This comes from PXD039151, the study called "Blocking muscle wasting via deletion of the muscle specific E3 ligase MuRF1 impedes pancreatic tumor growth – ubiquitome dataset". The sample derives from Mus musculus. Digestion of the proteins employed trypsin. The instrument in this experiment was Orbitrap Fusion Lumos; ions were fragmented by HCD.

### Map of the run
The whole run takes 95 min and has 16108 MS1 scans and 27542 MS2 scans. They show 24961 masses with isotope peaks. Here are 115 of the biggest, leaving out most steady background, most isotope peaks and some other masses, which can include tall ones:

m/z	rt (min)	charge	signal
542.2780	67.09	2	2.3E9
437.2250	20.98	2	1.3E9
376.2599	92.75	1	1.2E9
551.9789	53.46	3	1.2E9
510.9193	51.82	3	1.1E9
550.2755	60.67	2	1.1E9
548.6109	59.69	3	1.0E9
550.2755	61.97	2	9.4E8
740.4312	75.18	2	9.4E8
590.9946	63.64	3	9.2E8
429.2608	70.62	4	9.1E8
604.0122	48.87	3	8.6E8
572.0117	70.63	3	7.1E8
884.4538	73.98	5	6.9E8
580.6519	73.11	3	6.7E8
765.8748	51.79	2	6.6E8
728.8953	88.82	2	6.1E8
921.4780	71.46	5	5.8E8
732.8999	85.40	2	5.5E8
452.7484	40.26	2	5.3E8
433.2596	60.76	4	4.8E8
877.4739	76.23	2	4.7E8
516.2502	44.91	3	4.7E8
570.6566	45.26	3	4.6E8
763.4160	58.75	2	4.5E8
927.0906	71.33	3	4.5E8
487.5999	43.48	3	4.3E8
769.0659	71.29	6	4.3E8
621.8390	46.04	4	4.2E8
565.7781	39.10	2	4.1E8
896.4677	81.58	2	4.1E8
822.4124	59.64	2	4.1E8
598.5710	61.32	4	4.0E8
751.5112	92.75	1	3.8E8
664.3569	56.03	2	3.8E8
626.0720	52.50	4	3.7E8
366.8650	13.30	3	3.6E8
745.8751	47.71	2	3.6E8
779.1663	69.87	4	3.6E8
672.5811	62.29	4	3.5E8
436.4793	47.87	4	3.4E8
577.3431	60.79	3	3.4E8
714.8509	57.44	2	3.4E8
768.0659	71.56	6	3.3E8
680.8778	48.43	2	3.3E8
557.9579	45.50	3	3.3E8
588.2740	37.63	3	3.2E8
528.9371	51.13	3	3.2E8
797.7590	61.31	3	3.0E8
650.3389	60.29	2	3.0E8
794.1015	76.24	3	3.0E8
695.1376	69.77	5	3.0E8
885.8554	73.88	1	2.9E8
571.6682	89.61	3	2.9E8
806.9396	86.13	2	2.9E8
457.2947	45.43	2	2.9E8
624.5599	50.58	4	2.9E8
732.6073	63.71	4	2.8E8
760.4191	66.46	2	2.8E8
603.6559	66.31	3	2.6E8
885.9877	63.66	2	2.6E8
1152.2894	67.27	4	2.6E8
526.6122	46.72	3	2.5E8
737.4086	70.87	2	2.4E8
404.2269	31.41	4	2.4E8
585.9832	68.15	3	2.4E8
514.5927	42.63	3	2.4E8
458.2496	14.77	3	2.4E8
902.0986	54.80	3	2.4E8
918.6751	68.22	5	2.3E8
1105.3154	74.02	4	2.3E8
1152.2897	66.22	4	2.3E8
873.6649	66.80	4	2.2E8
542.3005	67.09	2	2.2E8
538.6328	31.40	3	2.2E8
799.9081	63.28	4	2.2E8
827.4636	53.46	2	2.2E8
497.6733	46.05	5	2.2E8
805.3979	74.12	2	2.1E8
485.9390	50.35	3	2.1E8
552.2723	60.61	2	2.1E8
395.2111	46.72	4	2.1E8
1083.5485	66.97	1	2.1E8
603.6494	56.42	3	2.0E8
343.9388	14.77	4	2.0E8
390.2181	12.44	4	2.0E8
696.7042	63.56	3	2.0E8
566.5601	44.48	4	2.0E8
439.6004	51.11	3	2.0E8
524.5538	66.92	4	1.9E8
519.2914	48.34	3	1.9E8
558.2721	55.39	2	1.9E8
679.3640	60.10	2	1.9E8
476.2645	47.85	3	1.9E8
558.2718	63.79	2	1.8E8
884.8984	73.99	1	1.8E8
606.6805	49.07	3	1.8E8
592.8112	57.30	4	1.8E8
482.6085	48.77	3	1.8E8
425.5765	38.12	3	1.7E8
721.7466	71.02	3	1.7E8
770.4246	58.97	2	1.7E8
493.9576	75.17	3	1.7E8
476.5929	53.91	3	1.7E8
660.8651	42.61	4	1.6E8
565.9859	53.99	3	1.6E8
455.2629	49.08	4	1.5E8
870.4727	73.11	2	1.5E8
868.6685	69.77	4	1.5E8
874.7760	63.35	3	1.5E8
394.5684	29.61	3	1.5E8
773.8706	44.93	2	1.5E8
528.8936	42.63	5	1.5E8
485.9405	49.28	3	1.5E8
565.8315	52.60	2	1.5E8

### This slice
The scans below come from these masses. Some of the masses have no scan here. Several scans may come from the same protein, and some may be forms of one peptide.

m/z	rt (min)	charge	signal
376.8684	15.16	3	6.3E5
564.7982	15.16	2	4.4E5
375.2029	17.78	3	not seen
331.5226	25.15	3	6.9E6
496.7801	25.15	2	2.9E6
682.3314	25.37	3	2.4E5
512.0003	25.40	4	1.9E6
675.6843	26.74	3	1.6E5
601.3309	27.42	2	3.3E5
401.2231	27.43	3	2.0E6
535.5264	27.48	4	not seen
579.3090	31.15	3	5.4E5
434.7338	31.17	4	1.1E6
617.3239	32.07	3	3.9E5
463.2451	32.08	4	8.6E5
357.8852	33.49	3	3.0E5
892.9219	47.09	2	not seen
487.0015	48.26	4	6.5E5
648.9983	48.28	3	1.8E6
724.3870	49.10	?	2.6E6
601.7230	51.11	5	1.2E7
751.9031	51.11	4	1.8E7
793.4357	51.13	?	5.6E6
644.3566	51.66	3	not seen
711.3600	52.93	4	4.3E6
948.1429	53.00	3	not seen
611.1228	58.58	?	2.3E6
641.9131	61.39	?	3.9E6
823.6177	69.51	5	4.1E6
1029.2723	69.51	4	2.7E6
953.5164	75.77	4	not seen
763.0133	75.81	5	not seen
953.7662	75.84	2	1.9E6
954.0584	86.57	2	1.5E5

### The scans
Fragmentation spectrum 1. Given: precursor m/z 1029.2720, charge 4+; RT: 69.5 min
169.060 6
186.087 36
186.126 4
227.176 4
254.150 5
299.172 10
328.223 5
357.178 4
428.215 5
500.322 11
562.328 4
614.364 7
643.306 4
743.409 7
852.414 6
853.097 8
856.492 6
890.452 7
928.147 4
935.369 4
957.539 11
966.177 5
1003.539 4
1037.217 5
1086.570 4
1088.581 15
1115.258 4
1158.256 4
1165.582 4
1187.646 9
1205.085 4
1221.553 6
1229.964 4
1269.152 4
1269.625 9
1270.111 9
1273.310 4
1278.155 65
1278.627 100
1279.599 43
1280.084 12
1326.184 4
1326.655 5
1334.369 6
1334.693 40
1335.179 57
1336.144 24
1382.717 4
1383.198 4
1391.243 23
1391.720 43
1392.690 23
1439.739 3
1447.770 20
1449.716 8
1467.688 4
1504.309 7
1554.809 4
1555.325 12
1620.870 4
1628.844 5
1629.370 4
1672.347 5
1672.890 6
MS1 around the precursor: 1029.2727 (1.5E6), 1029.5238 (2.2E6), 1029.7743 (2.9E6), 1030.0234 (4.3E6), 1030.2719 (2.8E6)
Proposed peptide: ANIENTESFTLLIIPEC(cam)NRYDTGKFVMTIENPAGKK
Probability correct: 99%
Source protein: Titin (Ttn, A2ASS6)
Peak assignments:
169.06 → b2-NH3
186.09 → b2
299.17 → b3
328.22 → int TLL
357.18 → int NIE
428.22 → b4
500.32 → y5
614.36 → y6
643.31 → b6
743.41 → y7
852.41 → y22^3
856.49 → y8
957.54 → y9
1088.58 → y10
1187.65 → y11
1269.63 → y22-NH3^2
1326.66 → b23^2
1382.72 → y24-NH3^2
1447.77 → y25^2
1504.31 → y26^2
1554.81 → y27^2
1620.87 → y15

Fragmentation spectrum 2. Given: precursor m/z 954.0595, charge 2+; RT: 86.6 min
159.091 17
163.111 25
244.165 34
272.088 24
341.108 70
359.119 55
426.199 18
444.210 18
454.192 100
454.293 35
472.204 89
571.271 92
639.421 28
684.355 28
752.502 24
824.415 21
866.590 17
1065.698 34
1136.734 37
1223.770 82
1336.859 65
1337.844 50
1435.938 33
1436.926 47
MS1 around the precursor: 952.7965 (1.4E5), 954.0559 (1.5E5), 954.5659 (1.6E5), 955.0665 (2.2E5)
Proposed peptide: (fo)-AGDSIVLSAISILGKPLPK
Probability correct: 90%
Source protein: Titin (Ttn, A2ASS6)
Peak assignments:
244.17 → y2
272.09 → b3
341.11 → b4-H2O
359.12 → b4
444.21 → a5
454.19 → b5-H2O
472.20 → b5
571.27 → b6
639.42 → y6
684.36 → b7
752.50 → y7
824.42 → b9-H2O
1065.70 → y10
1136.73 → y11
1223.77 → y12
1336.86 → y13
1435.94 → y14

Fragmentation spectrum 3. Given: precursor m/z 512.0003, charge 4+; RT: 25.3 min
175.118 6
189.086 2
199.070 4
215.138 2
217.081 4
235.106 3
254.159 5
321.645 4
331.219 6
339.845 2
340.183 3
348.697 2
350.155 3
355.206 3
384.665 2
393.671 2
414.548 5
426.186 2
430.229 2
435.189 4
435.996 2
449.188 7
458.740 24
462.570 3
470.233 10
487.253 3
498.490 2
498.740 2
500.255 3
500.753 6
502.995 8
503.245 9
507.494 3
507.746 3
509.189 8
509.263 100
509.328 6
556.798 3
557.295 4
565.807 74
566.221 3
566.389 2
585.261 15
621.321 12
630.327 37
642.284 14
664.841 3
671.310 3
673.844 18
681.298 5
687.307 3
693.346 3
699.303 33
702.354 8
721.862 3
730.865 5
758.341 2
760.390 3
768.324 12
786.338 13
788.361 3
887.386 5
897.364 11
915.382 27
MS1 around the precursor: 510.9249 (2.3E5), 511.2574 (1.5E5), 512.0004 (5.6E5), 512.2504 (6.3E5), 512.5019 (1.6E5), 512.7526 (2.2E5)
Proposed peptide: RPTDDGGSEITGYHVERR
Probability correct: 99%
Source protein: Titin (Ttn, A2ASS6)
Peak assignments:
175.12 → y1
189.09 → int TD-CO
199.07 → int TD-H2O
215.14 → int IT
217.08 → int TD
254.16 → b2
321.65 → b6^2
331.22 → y2
339.85 → y8^3
340.18 → y5-NH3^2
348.70 → y5^2
350.16 → b7^2
355.21 → b3
384.67 → b8-H2O^2
393.67 → b8^2
430.23 → y6^2
449.19 → b9-H2O^2
458.74 → y7^2
470.23 → b4
500.26 → y8-H2O^2
500.75 → y8-NH3^2
507.49 → precursor-H2O^4
507.75 → precursor-NH3^4
509.26 → y8^2
556.80 → y9-H2O^2
557.30 → y9-NH3^2
565.81 → y9^2
585.26 → b5
621.32 → y10-H2O^2
630.33 → y10^2
642.28 → b6
664.84 → y11-H2O^2
671.31 → a7
673.84 → y11^2
681.30 → b7-H2O
693.35 → y12-H2O^2
699.30 → b7
702.35 → y12^2
721.86 → y13-H2O^2
730.87 → y13^2
758.34 → a8
768.32 → b8-H2O
786.34 → b8
887.39 → a9
897.36 → b9-H2O
915.38 → b9

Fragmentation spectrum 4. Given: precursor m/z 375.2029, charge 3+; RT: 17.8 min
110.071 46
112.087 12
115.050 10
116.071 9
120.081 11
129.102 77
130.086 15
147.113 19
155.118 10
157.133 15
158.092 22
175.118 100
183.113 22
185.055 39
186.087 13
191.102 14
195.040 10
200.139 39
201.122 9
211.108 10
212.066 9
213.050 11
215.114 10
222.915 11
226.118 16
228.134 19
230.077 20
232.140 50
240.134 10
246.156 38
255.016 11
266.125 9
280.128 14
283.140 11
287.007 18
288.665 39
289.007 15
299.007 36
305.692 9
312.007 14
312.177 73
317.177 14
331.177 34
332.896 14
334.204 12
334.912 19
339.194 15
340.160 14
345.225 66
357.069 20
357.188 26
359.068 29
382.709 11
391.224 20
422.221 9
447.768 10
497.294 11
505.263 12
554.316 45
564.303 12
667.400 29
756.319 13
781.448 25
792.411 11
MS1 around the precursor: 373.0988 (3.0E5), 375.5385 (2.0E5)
Proposed peptide: DNINLK(gg)HR
Probability correct: 99%
Source protein: Titin (Ttn, A2ASS6)
Peak assignments:
110.07 → imm. H
112.09 → imm. R-NH3
158.09 → y1-NH3
175.12 → y1
212.07 → b2-H2O
213.05 → b2-NH3
230.08 → b2
312.18 → y2
334.20 → y4^2
382.71 → y5-NH3^2
391.22 → y5^2
447.77 → y6^2
554.32 → y3
667.40 → y4
781.45 → y5

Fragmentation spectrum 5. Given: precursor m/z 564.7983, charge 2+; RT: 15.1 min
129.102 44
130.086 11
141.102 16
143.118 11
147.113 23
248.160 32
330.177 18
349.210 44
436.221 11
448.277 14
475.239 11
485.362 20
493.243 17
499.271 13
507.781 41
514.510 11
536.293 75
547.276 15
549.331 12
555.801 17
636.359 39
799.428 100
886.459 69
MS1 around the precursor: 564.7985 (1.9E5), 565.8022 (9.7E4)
Proposed peptide: K(gg)SYSTVTTK
Probability correct: 99%
Source protein: Titin (Ttn, A2ASS6)
Peak assignments:
129.10 → y1-H2O
130.09 → y1-NH3
147.11 → y1
248.16 → y2
330.18 → b2
349.21 → y3
448.28 → y4
475.24 → b3-H2O
493.24 → b3
549.33 → y5
555.80 → precursor-H2O^2
636.36 → y6
799.43 → y7
886.46 → y8

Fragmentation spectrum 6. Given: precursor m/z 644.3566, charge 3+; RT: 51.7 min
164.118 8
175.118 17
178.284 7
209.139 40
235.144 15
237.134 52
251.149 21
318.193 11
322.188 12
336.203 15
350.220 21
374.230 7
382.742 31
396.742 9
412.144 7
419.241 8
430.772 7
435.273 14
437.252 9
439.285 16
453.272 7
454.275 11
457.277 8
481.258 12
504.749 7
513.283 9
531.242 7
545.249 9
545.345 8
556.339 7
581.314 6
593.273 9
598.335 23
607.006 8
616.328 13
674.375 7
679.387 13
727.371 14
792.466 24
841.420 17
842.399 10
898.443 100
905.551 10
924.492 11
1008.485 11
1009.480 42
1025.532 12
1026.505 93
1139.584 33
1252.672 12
Proposed peptide: HVVTK(gg)LIQGNEYLFR
Probability correct: 99%
Source protein: Titin (Ttn, A2ASS6)
Peak assignments:
175.12 → y1
209.14 → a2
237.13 → b2
318.19 → b3-H2O
322.19 → y2
336.20 → b3
396.74 → b6^2
419.24 → b4-H2O
435.27 → y3
437.25 → b4
457.28 → int TK(gg)L
504.75 → y8-H2O^2
581.31 → y4-NH3
598.34 → y4
679.39 → b5
727.37 → y5
792.47 → b6
841.42 → y6
898.44 → y7
905.55 → b7
1008.49 → y8-H2O
1009.48 → y8-NH3
1026.51 → y8
1139.58 → y9
1252.67 → y10

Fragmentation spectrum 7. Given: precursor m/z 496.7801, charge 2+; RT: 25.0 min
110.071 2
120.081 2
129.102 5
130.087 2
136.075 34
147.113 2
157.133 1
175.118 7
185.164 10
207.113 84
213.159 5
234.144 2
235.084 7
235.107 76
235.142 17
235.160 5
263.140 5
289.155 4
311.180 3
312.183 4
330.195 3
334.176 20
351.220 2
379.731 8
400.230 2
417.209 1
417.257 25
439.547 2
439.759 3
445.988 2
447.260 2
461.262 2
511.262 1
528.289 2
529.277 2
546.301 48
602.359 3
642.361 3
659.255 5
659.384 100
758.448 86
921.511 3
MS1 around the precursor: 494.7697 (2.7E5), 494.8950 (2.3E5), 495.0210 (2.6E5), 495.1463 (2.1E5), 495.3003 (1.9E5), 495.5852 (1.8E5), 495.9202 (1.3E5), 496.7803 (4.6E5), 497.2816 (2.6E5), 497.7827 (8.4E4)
Proposed peptide: AYVLEK(gg)R
Probability correct: 99%
Source protein: Titin (Ttn, A2ASS6)
Peak assignments:
136.08 → imm. Y
175.12 → y1
185.16 → int VL-CO
207.11 → a2
213.16 → int VL
235.11 → b2
235.14 → int YV-CO
263.14 → int YV
330.20 → y4^2
334.18 → b3
379.73 → y5^2
400.23 → y2-NH3
417.26 → y2
447.26 → b4
461.26 → y6^2
528.29 → y3-H2O
529.28 → y3-NH3
546.30 → y3
642.36 → y4-NH3
659.38 → y4
758.45 → y5
921.51 → y6

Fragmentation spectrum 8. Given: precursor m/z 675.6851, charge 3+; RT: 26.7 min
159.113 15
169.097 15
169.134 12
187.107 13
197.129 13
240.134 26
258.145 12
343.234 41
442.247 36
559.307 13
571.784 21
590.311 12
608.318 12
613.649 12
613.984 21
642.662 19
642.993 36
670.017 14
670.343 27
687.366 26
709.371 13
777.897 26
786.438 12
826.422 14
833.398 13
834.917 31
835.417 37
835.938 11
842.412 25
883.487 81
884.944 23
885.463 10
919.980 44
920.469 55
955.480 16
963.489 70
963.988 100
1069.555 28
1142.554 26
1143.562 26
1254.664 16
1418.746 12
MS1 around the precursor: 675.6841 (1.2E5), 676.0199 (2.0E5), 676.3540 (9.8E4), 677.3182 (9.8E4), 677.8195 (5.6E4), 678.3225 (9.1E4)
Proposed peptide: VSAVNHYGKGEPVQSEPVK
Probability correct: 99%
Source protein: Titin (Ttn, A2ASS6)
Peak assignments:
159.11 → a2
169.10 → b2-H2O
169.13 → int PV-CO
187.11 → b2
197.13 → int PV
240.13 → b3-H2O
258.15 → b3
343.23 → y3
442.25 → y8^2
559.31 → y5
571.78 → b11^2
590.31 → b6-H2O
608.32 → b6
613.65 → y17^3
613.98 → y17^3 13C
642.66 → y18^3
642.99 → y18^3 13C
670.02 → precursor-NH3^3
670.34 → y6-NH3
687.37 → y6
709.37 → y13^2
777.90 → y14^2
786.44 → y7
833.40 → b16-NH3^2
834.92 → y15^2
835.42 → y15^2 13C
883.49 → y8
919.98 → y17^2
963.49 → y18^2
963.99 → y18^2 13C
1069.56 → y10
1142.55 → b11
1143.56 → b11 13C
1254.66 → y12

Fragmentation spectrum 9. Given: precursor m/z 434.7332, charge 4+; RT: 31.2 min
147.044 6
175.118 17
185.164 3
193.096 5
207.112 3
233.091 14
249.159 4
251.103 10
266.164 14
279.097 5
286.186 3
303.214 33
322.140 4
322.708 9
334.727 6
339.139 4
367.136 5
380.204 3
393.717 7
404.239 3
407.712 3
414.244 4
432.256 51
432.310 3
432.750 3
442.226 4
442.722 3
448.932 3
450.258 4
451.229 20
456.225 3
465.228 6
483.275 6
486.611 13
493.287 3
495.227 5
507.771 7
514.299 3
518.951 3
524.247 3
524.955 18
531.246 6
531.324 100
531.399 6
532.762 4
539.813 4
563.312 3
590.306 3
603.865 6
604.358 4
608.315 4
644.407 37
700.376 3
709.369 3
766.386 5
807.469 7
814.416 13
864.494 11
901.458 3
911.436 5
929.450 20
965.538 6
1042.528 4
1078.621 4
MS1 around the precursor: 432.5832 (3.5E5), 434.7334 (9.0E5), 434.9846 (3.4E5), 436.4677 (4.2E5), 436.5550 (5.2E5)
Proposed peptide: YDGGHKLTGYIVEKR
Probability correct: 99%
Source protein: Titin (Ttn, A2ASS6)
Peak assignments:
175.12 → y1
251.10 → a2
266.16 → y4^2
279.10 → b2
286.19 → y2-NH3
303.21 → y2
322.14 → int TGY
322.71 → y5^2
367.14 → int DGGH
380.20 → int GGHK
404.24 → y6^2
414.24 → y3-H2O
432.26 → y3
432.75 → y7^2
456.23 → b9-H2O^2
465.23 → b9^2
483.28 → y8^2
486.61 → y13^3
514.30 → y4-NH3
524.96 → y14^3
531.32 → y4
539.81 → y9^2
603.87 → y10^2
644.41 → y5
807.47 → y6
864.49 → y7
911.44 → b9-H2O
929.45 → b9
965.54 → y8
1078.62 → y9

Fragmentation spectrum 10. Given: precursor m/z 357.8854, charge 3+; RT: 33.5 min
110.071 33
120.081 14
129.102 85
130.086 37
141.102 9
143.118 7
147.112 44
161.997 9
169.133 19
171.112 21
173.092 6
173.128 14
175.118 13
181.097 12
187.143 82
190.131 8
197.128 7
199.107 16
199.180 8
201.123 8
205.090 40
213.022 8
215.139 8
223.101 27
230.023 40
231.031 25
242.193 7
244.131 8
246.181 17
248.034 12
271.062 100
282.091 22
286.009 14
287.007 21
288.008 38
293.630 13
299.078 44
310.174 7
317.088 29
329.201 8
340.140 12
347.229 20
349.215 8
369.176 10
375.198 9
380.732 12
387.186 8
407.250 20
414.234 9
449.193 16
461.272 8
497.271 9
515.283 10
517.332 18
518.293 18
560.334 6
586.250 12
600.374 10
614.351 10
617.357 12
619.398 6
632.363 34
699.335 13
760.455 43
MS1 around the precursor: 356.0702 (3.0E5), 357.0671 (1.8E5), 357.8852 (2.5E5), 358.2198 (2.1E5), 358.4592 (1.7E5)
Proposed peptide: PTIKDGLTVK
Probability correct: 99%
Source protein: Titin (Ttn, A2ASS6)
Peak assignments:
129.10 → y1-H2O
130.09 → y1-NH3
147.11 → y1
171.11 → a2
181.10 → b2-H2O
199.11 → b2
246.18 → y2
347.23 → y3
380.73 → y7^2
387.19 → int DGLT
414.23 → int IKDG
517.33 → y5
614.35 → y6-H2O
632.36 → y6
760.46 → y7

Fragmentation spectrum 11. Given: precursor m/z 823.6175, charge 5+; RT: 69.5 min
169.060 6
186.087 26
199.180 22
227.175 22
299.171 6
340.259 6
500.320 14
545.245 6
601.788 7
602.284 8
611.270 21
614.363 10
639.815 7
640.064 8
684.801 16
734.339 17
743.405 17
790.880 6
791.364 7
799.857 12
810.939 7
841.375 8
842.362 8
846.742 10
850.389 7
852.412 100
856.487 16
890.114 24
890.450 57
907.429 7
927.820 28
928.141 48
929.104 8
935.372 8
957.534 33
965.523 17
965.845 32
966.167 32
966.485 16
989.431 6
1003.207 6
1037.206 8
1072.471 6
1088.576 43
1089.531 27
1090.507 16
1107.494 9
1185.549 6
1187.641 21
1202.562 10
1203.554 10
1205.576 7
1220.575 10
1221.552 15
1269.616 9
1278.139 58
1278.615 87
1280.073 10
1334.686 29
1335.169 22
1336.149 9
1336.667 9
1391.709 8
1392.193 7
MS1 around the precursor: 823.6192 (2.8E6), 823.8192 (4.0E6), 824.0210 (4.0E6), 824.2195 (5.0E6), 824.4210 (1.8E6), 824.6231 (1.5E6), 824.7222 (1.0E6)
The same neutral mass as scan 1, in a different charge state and at about the same time. The peaks in common include that scan's y5, y6, y7, y8, y9, y10, y11 and y22^3.
Proposed peptide: ANIENTESFTLLIIPEC(cam)NRYDTGKFVMTIENPAGKK
Probability correct: 90%
Source protein: Titin (Ttn, A2ASS6)
Peak assignments:
169.06 → b2-NH3
186.09 → b2
199.18 → int LL-CO
227.18 → int LL
299.17 → b3
340.26 → int LLI
500.32 → y5
614.36 → y6
743.41 → y7
810.94 → y15^2
841.38 → b8-H2O
842.36 → b8-NH3
852.41 → y22^3
856.49 → y8
890.11 → y23^3
890.45 → y23^3 13C
927.82 → y24^3
957.53 → y9
989.43 → b9-NH3
1003.21 → y26^3
1088.58 → y10
1107.49 → b10
1187.64 → y11
1202.56 → b11-H2O
1203.55 → b11-NH3
1205.58 → b31^3
1220.58 → b11
1269.62 → y22-NH3^2
1278.14 → y22^2
1334.69 → y23^2

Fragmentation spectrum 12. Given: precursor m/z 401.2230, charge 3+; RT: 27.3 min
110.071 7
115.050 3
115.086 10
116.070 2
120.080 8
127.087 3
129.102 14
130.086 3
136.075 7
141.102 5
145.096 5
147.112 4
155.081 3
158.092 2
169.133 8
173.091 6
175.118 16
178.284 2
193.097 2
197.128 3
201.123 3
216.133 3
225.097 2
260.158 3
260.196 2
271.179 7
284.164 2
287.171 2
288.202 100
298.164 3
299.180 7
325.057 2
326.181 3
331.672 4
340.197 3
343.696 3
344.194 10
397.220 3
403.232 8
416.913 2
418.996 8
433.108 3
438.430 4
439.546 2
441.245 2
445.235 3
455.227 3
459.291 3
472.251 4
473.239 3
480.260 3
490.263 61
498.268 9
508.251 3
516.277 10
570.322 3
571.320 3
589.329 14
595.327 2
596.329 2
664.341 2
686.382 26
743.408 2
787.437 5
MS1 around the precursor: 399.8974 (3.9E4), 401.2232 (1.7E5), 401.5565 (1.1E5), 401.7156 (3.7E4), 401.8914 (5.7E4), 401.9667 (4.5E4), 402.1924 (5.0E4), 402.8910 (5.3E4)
Proposed peptide: ATK(gg)TPVSDLR
Probability correct: 99%
Source protein: Titin (Ttn, A2ASS6)
Peak assignments:
145.10 → a2
155.08 → b2-H2O
158.09 → y1-NH3
169.13 → int PV-CO
173.09 → b2
175.12 → y1
197.13 → int PV
271.18 → y2-NH3
288.20 → y2
298.16 → b5-H2O^2
326.18 → int TK(gg)-H2O
343.70 → y6^2
344.19 → int TK(gg)
397.22 → b3-H2O
403.23 → y3
441.25 → int K(gg)TP
472.25 → y4-H2O
473.24 → y4-NH3
490.26 → y4
498.27 → b4-H2O
516.28 → b4
571.32 → y5-H2O
589.33 → y5
595.33 → b5-H2O
686.38 → y6
787.44 → y7

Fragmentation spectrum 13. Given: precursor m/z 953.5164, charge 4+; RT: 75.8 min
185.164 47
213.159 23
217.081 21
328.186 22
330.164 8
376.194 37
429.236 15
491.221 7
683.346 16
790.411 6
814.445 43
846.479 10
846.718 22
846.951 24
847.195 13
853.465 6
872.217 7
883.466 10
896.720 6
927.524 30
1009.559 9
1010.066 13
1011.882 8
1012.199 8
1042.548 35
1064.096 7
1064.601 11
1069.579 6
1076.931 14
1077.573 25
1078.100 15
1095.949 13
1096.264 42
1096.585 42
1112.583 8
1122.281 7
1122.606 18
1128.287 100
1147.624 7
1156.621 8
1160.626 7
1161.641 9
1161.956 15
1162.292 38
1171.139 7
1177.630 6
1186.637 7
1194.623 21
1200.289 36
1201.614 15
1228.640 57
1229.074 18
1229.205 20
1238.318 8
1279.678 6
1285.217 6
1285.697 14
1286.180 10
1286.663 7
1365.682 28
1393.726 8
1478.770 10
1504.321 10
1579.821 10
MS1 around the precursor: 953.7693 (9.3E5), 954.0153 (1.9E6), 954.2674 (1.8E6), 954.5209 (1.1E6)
Proposed peptide: VLDTPGPVLNLRPTDITKDSVTLHWDLPLIDGGSR
Probability correct: 90%
Source protein: Titin (Ttn, A2ASS6)
Peak assignments:
185.16 → a2
213.16 → b2
217.08 → int DT
328.19 → b3
330.16 → int LDT
376.19 → y4
429.24 → b4
491.22 → y5
683.35 → y12^2
790.41 → y14^2
814.45 → y8
883.47 → y16^2
927.52 → y9
1042.55 → y10
1076.93 → y29^3
1128.29 → y31^3
1161.96 → y32^3
1162.29 → y32^3 13C
1200.29 → y33^3
1228.64 → y11
1365.68 → y12
1478.77 → y13
1579.82 → y14

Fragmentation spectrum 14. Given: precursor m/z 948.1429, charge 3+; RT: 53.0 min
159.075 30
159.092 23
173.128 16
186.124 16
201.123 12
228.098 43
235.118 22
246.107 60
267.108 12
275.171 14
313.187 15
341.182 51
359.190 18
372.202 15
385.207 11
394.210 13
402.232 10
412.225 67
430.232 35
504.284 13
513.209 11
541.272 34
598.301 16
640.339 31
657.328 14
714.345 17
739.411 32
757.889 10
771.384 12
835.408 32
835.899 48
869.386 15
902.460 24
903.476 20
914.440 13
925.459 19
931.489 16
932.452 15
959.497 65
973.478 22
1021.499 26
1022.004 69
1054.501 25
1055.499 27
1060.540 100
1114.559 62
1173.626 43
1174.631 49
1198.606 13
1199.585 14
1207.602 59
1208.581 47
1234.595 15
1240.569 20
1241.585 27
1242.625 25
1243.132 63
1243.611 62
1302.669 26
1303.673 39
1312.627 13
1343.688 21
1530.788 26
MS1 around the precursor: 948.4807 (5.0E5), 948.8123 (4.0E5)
Proposed peptide: SASLAWGKPHYDGGLEITGYVVEHQK
Probability correct: 99%
Source protein: Titin (Ttn, A2ASS6)
Peak assignments:
159.08 → b2
159.09 → imm. W
173.13 → int SL-CO
186.12 → int GK
201.12 → int SL
228.10 → b3-H2O
235.12 → int PH
246.11 → b3
267.11 → int EH
275.17 → y2
341.18 → b4-H2O
359.19 → b4
372.20 → int WGK
402.23 → a5
412.23 → y3
430.23 → b5
513.21 → int PHYD
541.27 → y4
598.30 → b6-H2O
640.34 → y5
657.33 → b12^2
714.35 → b14^2
739.41 → y6
835.41 → b16^2
902.46 → y7
959.50 → y8
1021.50 → y18^2
1060.54 → y9
1173.63 → y10
1174.63 → y10 13C
1198.61 → b11
1207.60 → b23-NH3^2
1242.63 → y22^2
1243.13 → y22^2 13C
1302.67 → y11
1303.67 → y11 13C

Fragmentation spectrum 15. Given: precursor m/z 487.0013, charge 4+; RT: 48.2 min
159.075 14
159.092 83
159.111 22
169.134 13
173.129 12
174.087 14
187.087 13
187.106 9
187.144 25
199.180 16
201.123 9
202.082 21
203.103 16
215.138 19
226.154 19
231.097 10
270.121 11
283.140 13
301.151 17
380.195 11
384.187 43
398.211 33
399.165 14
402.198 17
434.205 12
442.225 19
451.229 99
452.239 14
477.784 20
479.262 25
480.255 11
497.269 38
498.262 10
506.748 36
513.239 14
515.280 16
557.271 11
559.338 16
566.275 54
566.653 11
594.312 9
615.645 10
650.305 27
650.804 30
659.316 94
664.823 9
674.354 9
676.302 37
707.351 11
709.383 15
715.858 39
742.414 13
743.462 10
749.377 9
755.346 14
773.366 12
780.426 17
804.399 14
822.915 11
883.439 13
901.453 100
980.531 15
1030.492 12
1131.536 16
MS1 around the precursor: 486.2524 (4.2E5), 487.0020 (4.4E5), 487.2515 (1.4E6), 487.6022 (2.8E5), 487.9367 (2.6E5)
Proposed peptide: NSVTLIWTEPKYDGGHK
Probability correct: 99%
Source protein: Titin (Ttn, A2ASS6)
Peak assignments:
159.09 → imm. W
159.11 → int SV-CO
173.13 → int VT-CO
174.09 → a2
187.11 → int SV
187.14 → int TL-CO
201.12 → int VT
202.08 → b2
203.10 → int TE-CO
215.14 → int TL
226.15 → int PK
231.10 → int TE
283.14 → b3-H2O
301.15 → b3
384.19 → b4-H2O
398.21 → y4
402.20 → b4
442.23 → y8-H2O^2
451.23 → y8^2
497.27 → b5-H2O
498.26 → b5-NH3
506.75 → y9-H2O^2
513.24 → y5
515.28 → b5
557.27 → y10-H2O^2
566.28 → y10^2
650.31 → y11-H2O^2
650.80 → y11-NH3^2
659.32 → y11^2
676.30 → y6
707.35 → y12-NH3^2
715.86 → y12^2
804.40 → y7
822.92 → y14^2
883.44 → y8-H2O
901.45 → y8
1030.49 → y9
1131.54 → y10

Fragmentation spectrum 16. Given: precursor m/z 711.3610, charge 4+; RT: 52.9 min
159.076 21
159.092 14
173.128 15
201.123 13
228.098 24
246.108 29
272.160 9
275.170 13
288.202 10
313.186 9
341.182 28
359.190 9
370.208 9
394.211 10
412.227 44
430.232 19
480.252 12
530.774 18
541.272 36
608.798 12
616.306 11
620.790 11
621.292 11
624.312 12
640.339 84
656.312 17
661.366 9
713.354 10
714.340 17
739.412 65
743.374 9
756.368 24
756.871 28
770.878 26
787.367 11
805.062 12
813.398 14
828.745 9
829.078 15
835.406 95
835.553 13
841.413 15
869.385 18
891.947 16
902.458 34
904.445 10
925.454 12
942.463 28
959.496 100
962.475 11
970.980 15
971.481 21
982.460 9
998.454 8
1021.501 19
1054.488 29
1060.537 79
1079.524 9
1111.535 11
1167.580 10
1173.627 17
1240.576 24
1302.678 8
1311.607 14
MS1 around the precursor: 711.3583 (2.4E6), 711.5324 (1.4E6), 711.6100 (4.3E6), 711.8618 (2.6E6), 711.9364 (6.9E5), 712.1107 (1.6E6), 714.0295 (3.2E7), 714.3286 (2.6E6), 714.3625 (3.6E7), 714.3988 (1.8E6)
Same neutral mass as scan 14, at another charge and at about the same time. The peaks in common include scan 14's y5, y6, y7, y8, y9, y10, y11 and y18^2.
Proposed peptide: SASLAWGKPHYDGGLEITGYVVEHQK
Probability correct: 99%
Source protein: Titin (Ttn, A2ASS6)
Peak assignments:
159.08 → b2
159.09 → imm. W
173.13 → int SL-CO
201.12 → int SL
228.10 → b3-H2O
246.11 → b3
272.16 → int ASL
275.17 → y2
341.18 → b4-H2O
359.19 → b4
370.21 → y6^2
412.23 → y3
430.23 → b5
480.25 → y8^2
530.77 → y9^2
541.27 → y4
616.31 → b6
640.34 → y5
714.34 → b14^2
739.41 → y6
770.88 → b15^2
805.06 → y21^3
828.75 → y22^3
829.08 → y22^3 13C
835.41 → b16^2
891.95 → b17^2
902.46 → y7
904.45 → y16^2
942.46 → b18^2
959.50 → y8
962.48 → b19-NH3^2
970.98 → b19^2
971.48 → b19^2 13C
1021.50 → y18^2
1060.54 → y9
1173.63 → y10
1302.68 → y11

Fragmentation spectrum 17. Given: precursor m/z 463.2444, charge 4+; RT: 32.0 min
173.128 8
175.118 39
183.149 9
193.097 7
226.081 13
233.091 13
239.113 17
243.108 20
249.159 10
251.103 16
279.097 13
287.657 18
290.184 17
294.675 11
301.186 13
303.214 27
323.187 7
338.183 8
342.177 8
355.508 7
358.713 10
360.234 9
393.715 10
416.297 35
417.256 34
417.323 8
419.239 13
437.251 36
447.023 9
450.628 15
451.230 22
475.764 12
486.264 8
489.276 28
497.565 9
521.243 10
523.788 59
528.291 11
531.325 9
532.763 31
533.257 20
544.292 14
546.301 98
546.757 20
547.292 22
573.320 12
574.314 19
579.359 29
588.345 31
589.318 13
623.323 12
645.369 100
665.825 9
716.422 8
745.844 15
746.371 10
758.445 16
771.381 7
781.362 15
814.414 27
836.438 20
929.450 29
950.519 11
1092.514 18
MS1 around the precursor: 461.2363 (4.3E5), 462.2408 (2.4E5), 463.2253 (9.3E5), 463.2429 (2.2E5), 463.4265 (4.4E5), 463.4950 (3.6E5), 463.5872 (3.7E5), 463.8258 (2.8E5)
Against scan 9, this peptide measures about 114.04 Da heavier. The peaks in common include scan 9's b2, b9 and y1. Shifted by that mass, divided by the ion's charge: scan 9's y2 to 417.26, y3 to 546.30, y4 to 645.37, y4^2 to 323.19, y5 to 758.45.
Proposed peptide: YDGGHKLTGYIVEK(gg)R
Probability correct: 99%
Source protein: Titin (Ttn, A2ASS6)
Peak assignments:
175.12 → y1
251.10 → a2
279.10 → b2
323.19 → y4^2
417.26 → y2
528.29 → y3-H2O
546.30 → y3
546.76 → b10^2
645.37 → y4
758.45 → y5
771.38 → b7
929.45 → b9
1092.51 → b10
Probably co-isolated: NQVPINVHANPGK, charge 3, m/z 463.25; its peaks: b2 243.11, y3 301.19, b3 342.18, y5 486.26, y6 623.32, y8 836.44

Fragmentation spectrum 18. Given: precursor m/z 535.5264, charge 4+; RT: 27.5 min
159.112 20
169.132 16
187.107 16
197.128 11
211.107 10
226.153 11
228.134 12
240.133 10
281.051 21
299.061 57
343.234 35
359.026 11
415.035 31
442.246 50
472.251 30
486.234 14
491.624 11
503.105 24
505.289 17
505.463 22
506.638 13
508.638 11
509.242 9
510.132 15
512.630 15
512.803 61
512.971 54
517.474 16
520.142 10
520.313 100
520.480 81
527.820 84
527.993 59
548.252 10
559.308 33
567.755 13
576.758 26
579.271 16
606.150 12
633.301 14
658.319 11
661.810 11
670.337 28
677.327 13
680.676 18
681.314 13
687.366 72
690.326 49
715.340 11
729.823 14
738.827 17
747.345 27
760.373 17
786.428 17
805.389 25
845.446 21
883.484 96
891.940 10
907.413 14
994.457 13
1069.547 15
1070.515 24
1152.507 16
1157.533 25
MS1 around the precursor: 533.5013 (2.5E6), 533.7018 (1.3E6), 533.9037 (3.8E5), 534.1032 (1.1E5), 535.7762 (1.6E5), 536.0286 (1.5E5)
Against scan 8, this peptide measures about 114.04 Da heavier. The peaks in common include scan 8's b2, y3, y5, y6, y7, y8, y8^2 and y10. Shifted by that mass, divided by the ion's charge: that scan's y15^2 to 891.94, y18^3 to 680.68.
Proposed peptide: VSAVNHYGK(gg)GEPVQSEPVK
Probability correct: 99%
Source protein: Titin (Ttn, A2ASS6)
Peak assignments:
159.11 → a2
187.11 → b2
240.13 → b3-H2O
343.23 → y3
442.25 → y8^2
559.31 → y5
670.34 → y6-NH3
677.33 → b12^2
680.68 → y18^3
687.37 → y6
786.43 → y7
883.48 → y8
891.94 → y15^2
1069.55 → y10

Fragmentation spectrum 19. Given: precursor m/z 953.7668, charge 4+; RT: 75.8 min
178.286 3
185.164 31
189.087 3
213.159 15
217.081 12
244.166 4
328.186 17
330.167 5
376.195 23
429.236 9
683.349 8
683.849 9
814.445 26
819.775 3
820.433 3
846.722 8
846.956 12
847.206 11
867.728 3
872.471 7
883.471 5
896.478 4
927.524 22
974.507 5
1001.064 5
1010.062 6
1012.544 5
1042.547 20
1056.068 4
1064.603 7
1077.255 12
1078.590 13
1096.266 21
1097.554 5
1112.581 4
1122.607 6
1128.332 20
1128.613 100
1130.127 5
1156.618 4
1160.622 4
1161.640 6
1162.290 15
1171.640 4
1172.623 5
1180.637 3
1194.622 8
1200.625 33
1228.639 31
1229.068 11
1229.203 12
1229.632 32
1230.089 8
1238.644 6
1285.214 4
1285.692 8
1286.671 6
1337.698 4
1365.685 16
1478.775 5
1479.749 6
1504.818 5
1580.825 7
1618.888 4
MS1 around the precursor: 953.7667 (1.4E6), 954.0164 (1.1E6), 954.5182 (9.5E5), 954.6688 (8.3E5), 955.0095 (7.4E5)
Proposed peptide: VLDTPGPVLNLRPTDITKDSVTLHWDLPLIDGGSR selected as M+1
Probability correct: 90%
Source protein: Titin (Ttn, A2ASS6)
Peak assignments:
185.16 → a2
213.16 → b2
328.19 → b3
330.17 → int LDT
376.20 → y4
429.24 → b4
683.35 → y12^2
683.85 → y12^2 13C
814.45 → y8
883.47 → y16^2
927.52 → y9
1042.55 → y10
1160.62 → y21-H2O^2
1228.64 → y11
1337.70 → y24-H2O^2
1365.69 → y12
1478.78 → y13

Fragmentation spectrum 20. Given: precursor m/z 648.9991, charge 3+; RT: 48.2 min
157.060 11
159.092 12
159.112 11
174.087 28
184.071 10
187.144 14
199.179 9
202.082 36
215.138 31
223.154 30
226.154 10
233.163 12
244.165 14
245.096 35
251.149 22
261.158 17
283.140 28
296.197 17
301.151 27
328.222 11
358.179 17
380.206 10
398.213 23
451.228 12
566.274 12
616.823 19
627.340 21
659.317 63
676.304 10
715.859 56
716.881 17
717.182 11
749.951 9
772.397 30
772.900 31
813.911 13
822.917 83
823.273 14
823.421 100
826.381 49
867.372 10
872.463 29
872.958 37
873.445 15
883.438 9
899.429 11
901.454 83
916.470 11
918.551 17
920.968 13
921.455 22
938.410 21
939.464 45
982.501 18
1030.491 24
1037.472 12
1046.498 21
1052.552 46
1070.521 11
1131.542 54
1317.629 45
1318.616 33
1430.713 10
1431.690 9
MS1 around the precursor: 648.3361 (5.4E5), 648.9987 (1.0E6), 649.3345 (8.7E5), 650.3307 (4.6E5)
The same neutral mass as scan 15, at another charge and at about the same time. Shared peaks include that scan's y8, y8^2, y9, y10, y10^2, y11^2, y12^2 and y14^2.
Proposed peptide: NSVTLIWTEPKYDGGHK
Probability correct: 99%
Source protein: Titin (Ttn, A2ASS6)
Peak assignments:
159.09 → imm. W
174.09 → a2
184.07 → b2-H2O
187.14 → int TL-CO
202.08 → b2
215.14 → int TL
226.15 → int PK
283.14 → b3-H2O
301.15 → b3
328.22 → int TLI
380.21 → y4-H2O
398.21 → y4
451.23 → y8^2
566.27 → y10^2
659.32 → y11^2
676.30 → y6
715.86 → y12^2
716.88 → b12^2
772.40 → y13^2
772.90 → y13^2 13C
813.91 → y14-H2O^2
822.92 → y14^2
823.42 → y14^2 13C
872.46 → y15^2
872.96 → y15^2 13C
883.44 → y8-H2O
901.45 → y8
1030.49 → y9
1131.54 → y10
1317.63 → y11
1430.71 → y12

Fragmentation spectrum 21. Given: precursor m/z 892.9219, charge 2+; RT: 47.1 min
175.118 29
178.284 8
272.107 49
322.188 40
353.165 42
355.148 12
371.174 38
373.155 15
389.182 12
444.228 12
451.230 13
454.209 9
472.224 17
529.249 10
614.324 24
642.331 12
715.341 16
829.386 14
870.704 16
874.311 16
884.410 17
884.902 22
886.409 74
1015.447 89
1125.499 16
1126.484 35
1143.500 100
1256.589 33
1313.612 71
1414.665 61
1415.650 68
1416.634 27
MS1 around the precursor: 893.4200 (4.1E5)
Proposed peptide: C(pyrocam)KVTGLQEGNTYEFR
Probability correct: 40%
Source protein: Titin (Ttn, A2ASS6), if the peptide is right
Peak assignments:
175.12 → y1
272.11 → b2
322.19 → y2
353.17 → b3-H2O
371.17 → b3
444.23 → a4
451.23 → y3
454.21 → b4-H2O
472.22 → b4
529.25 → b5
642.33 → b6
715.34 → y5
829.39 → y6
884.41 → precursor-NH3^2
886.41 → y7
1015.45 → y8
1125.50 → y9-H2O
1126.48 → y9-NH3
1143.50 → y9
1256.59 → y10
1313.61 → y11
1414.67 → y12

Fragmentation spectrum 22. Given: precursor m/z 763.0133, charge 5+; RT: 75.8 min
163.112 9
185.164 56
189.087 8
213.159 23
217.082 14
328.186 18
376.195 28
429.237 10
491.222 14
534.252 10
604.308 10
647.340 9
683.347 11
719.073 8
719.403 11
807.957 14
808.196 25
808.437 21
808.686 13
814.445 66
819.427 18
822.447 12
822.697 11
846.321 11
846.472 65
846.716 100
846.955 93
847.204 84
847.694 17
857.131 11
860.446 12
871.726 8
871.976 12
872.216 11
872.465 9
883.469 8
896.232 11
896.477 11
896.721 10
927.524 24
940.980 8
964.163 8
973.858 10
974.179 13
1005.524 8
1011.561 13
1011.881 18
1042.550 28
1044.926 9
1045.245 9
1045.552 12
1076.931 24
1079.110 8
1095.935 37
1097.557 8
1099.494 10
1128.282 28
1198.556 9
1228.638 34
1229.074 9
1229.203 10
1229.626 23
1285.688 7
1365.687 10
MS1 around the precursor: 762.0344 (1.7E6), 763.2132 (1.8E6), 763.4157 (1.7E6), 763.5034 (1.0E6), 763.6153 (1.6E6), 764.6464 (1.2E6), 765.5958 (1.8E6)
The same neutral mass as scan 13, at another charge and at about the same time. Shared peaks include that scan's y9, y10, y11, y12, y12^2, y16^2, y29^3 and y31^3.
Proposed peptide: VLDTPGPVLNLRPTDITKDSVTLHWDLPLIDGGSR
Probability correct: 99%
Source protein: Titin (Ttn, A2ASS6)
Peak assignments:
185.16 → a2
213.16 → b2
328.19 → b3
376.20 → y4
429.24 → b4
491.22 → y5
604.31 → y6
683.35 → y12^2
814.45 → y8
883.47 → y16^2
927.52 → y9
940.98 → y17^2
973.86 → y26^3
1011.56 → y27^3
1042.55 → y10
1076.93 → y29^3
1095.94 → y30^3
1128.28 → y31^3
1228.64 → y11
1365.69 → y12
Probably co-isolated: ALGMHETVMEVMVNVLGGGESK, charge 3, m/z 763.38; its peaks: y6 534.25, y7 647.34, y9 860.45, b10 1099.49, b11 1198.56

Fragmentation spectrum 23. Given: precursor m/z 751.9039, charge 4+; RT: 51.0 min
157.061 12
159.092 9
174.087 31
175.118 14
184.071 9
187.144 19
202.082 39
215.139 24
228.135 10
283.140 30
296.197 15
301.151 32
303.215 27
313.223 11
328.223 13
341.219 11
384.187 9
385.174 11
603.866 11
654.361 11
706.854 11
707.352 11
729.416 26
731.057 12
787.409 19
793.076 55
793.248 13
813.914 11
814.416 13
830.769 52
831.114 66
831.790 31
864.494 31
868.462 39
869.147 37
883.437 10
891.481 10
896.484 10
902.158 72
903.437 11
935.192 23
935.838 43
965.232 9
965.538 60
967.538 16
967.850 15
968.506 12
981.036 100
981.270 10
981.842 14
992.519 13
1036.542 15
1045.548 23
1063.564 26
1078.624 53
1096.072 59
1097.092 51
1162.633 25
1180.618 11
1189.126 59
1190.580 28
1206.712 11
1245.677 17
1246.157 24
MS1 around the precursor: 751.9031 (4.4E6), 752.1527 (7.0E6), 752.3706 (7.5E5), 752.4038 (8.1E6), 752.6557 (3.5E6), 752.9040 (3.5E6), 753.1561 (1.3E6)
Relative to scan 15, this peptide measures about 1059.61 Da heavier. The peaks in common include scan 15's b2 and b3. Shifted by that mass, divided by the ion's charge: that scan's y8^2 to 981.04 (y17^2 here), y10^2 to 1096.07 (y19^2 here), y11^2 to 1189.13 (y20^2 here), y12^2 to 1245.68 (y21^2 here).
Proposed peptide: NSVTLIWTEPKYDGGHKLTGYIVEKR
Probability correct: 99%
Source protein: Titin (Ttn, A2ASS6)
Peak assignments:
159.09 → imm. W
174.09 → a2
175.12 → y1
184.07 → b2-H2O
187.14 → int TL-CO
202.08 → b2
215.14 → int TL
283.14 → b3-H2O
301.15 → b3
303.22 → y2
328.22 → int TLI
384.19 → b4-H2O
385.17 → b4-NH3
603.87 → y10^2
654.36 → y17^3
729.42 → y13^2
731.06 → y19^3
793.08 → y20^3
830.77 → y21^3
864.49 → y7
868.46 → y15^2
902.16 → y23^3
935.19 → y24^3
965.54 → y8
981.04 → y17^2
1036.54 → y18-H2O^2
1045.55 → y18^2
1078.62 → y9
1096.07 → y19^2
1180.62 → y20-NH3^2
1189.13 → y20^2
1206.71 → y10
1245.68 → y21^2
Probably co-isolated: AVGIVATTGVSTEIGK, charge 2, m/z 751.93; its peaks: b3 228.14, b4 341.22, y9 891.48, y11 1063.56, y12 1162.63

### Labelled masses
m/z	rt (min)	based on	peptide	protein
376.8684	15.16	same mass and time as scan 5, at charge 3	K(gg)SYSTVTTK	Ttn
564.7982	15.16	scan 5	K(gg)SYSTVTTK	Ttn
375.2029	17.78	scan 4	DNINLK(gg)HR	Ttn
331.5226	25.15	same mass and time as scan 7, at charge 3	AYVLEK(gg)R	Ttn
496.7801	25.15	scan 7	AYVLEK(gg)R	Ttn
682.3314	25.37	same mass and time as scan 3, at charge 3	RPTDDGGSEITGYHVERR	Ttn
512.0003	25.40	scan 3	RPTDDGGSEITGYHVERR	Ttn
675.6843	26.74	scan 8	VSAVNHYGKGEPVQSEPVK	Ttn
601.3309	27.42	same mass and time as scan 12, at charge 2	ATK(gg)TPVSDLR	Ttn
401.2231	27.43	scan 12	ATK(gg)TPVSDLR	Ttn
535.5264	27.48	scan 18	VSAVNHYGK(gg)GEPVQSEPVK	Ttn
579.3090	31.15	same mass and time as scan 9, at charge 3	YDGGHKLTGYIVEKR	Ttn
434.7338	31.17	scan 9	YDGGHKLTGYIVEKR	Ttn
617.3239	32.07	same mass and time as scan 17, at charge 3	YDGGHKLTGYIVEK(gg)R	Ttn
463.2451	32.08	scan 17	YDGGHKLTGYIVEK(gg)R	Ttn
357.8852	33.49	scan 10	PTIKDGLTVK	Ttn
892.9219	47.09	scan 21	C(pyrocam)KVTGLQEGNTYEFR (only a guess)	Ttn, if the peptide is right
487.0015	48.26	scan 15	NSVTLIWTEPKYDGGHK	Ttn
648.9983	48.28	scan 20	NSVTLIWTEPKYDGGHK	Ttn
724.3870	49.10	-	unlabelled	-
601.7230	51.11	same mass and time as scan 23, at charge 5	NSVTLIWTEPKYDGGHKLTGYIVEKR	Ttn
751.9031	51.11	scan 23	NSVTLIWTEPKYDGGHKLTGYIVEKR	Ttn
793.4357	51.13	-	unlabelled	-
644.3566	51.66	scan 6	HVVTK(gg)LIQGNEYLFR	Ttn
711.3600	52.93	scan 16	SASLAWGKPHYDGGLEITGYVVEHQK	Ttn
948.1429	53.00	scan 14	SASLAWGKPHYDGGLEITGYVVEHQK	Ttn
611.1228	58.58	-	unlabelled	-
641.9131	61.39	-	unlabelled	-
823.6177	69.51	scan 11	ANIENTESFTLLIIPEC(cam)NRYDTGKFVMTIENPAGKK	Ttn
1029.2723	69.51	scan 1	ANIENTESFTLLIIPEC(cam)NRYDTGKFVMTIENPAGKK	Ttn
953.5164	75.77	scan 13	VLDTPGPVLNLRPTDITKDSVTLHWDLPLIDGGSR	Ttn
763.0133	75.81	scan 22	VLDTPGPVLNLRPTDITKDSVTLHWDLPLIDGGSR	Ttn
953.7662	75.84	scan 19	VLDTPGPVLNLRPTDITKDSVTLHWDLPLIDGGSR selected as M+1	Ttn
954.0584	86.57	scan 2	(fo)-AGDSIVLSAISILGKPLPK	Ttn

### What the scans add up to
- Scans 1, 2, 3, 4, 5, 6, 7, 8, 9, 10, 11, 12, 13, 14, 15, 16, 17, 18, 19, 20, 22 and 23: 15 peptides of Titin (Ttn, A2ASS6). These scans cover residues 22077-22102, 22171-22199, 22295-22301, 22320-22353, 22383-22400, 22410-22419, 22477-22502, 22602-22645, 22653-22687 and 22701-22709 of its 35213 residues. Scan 21 may belong here too.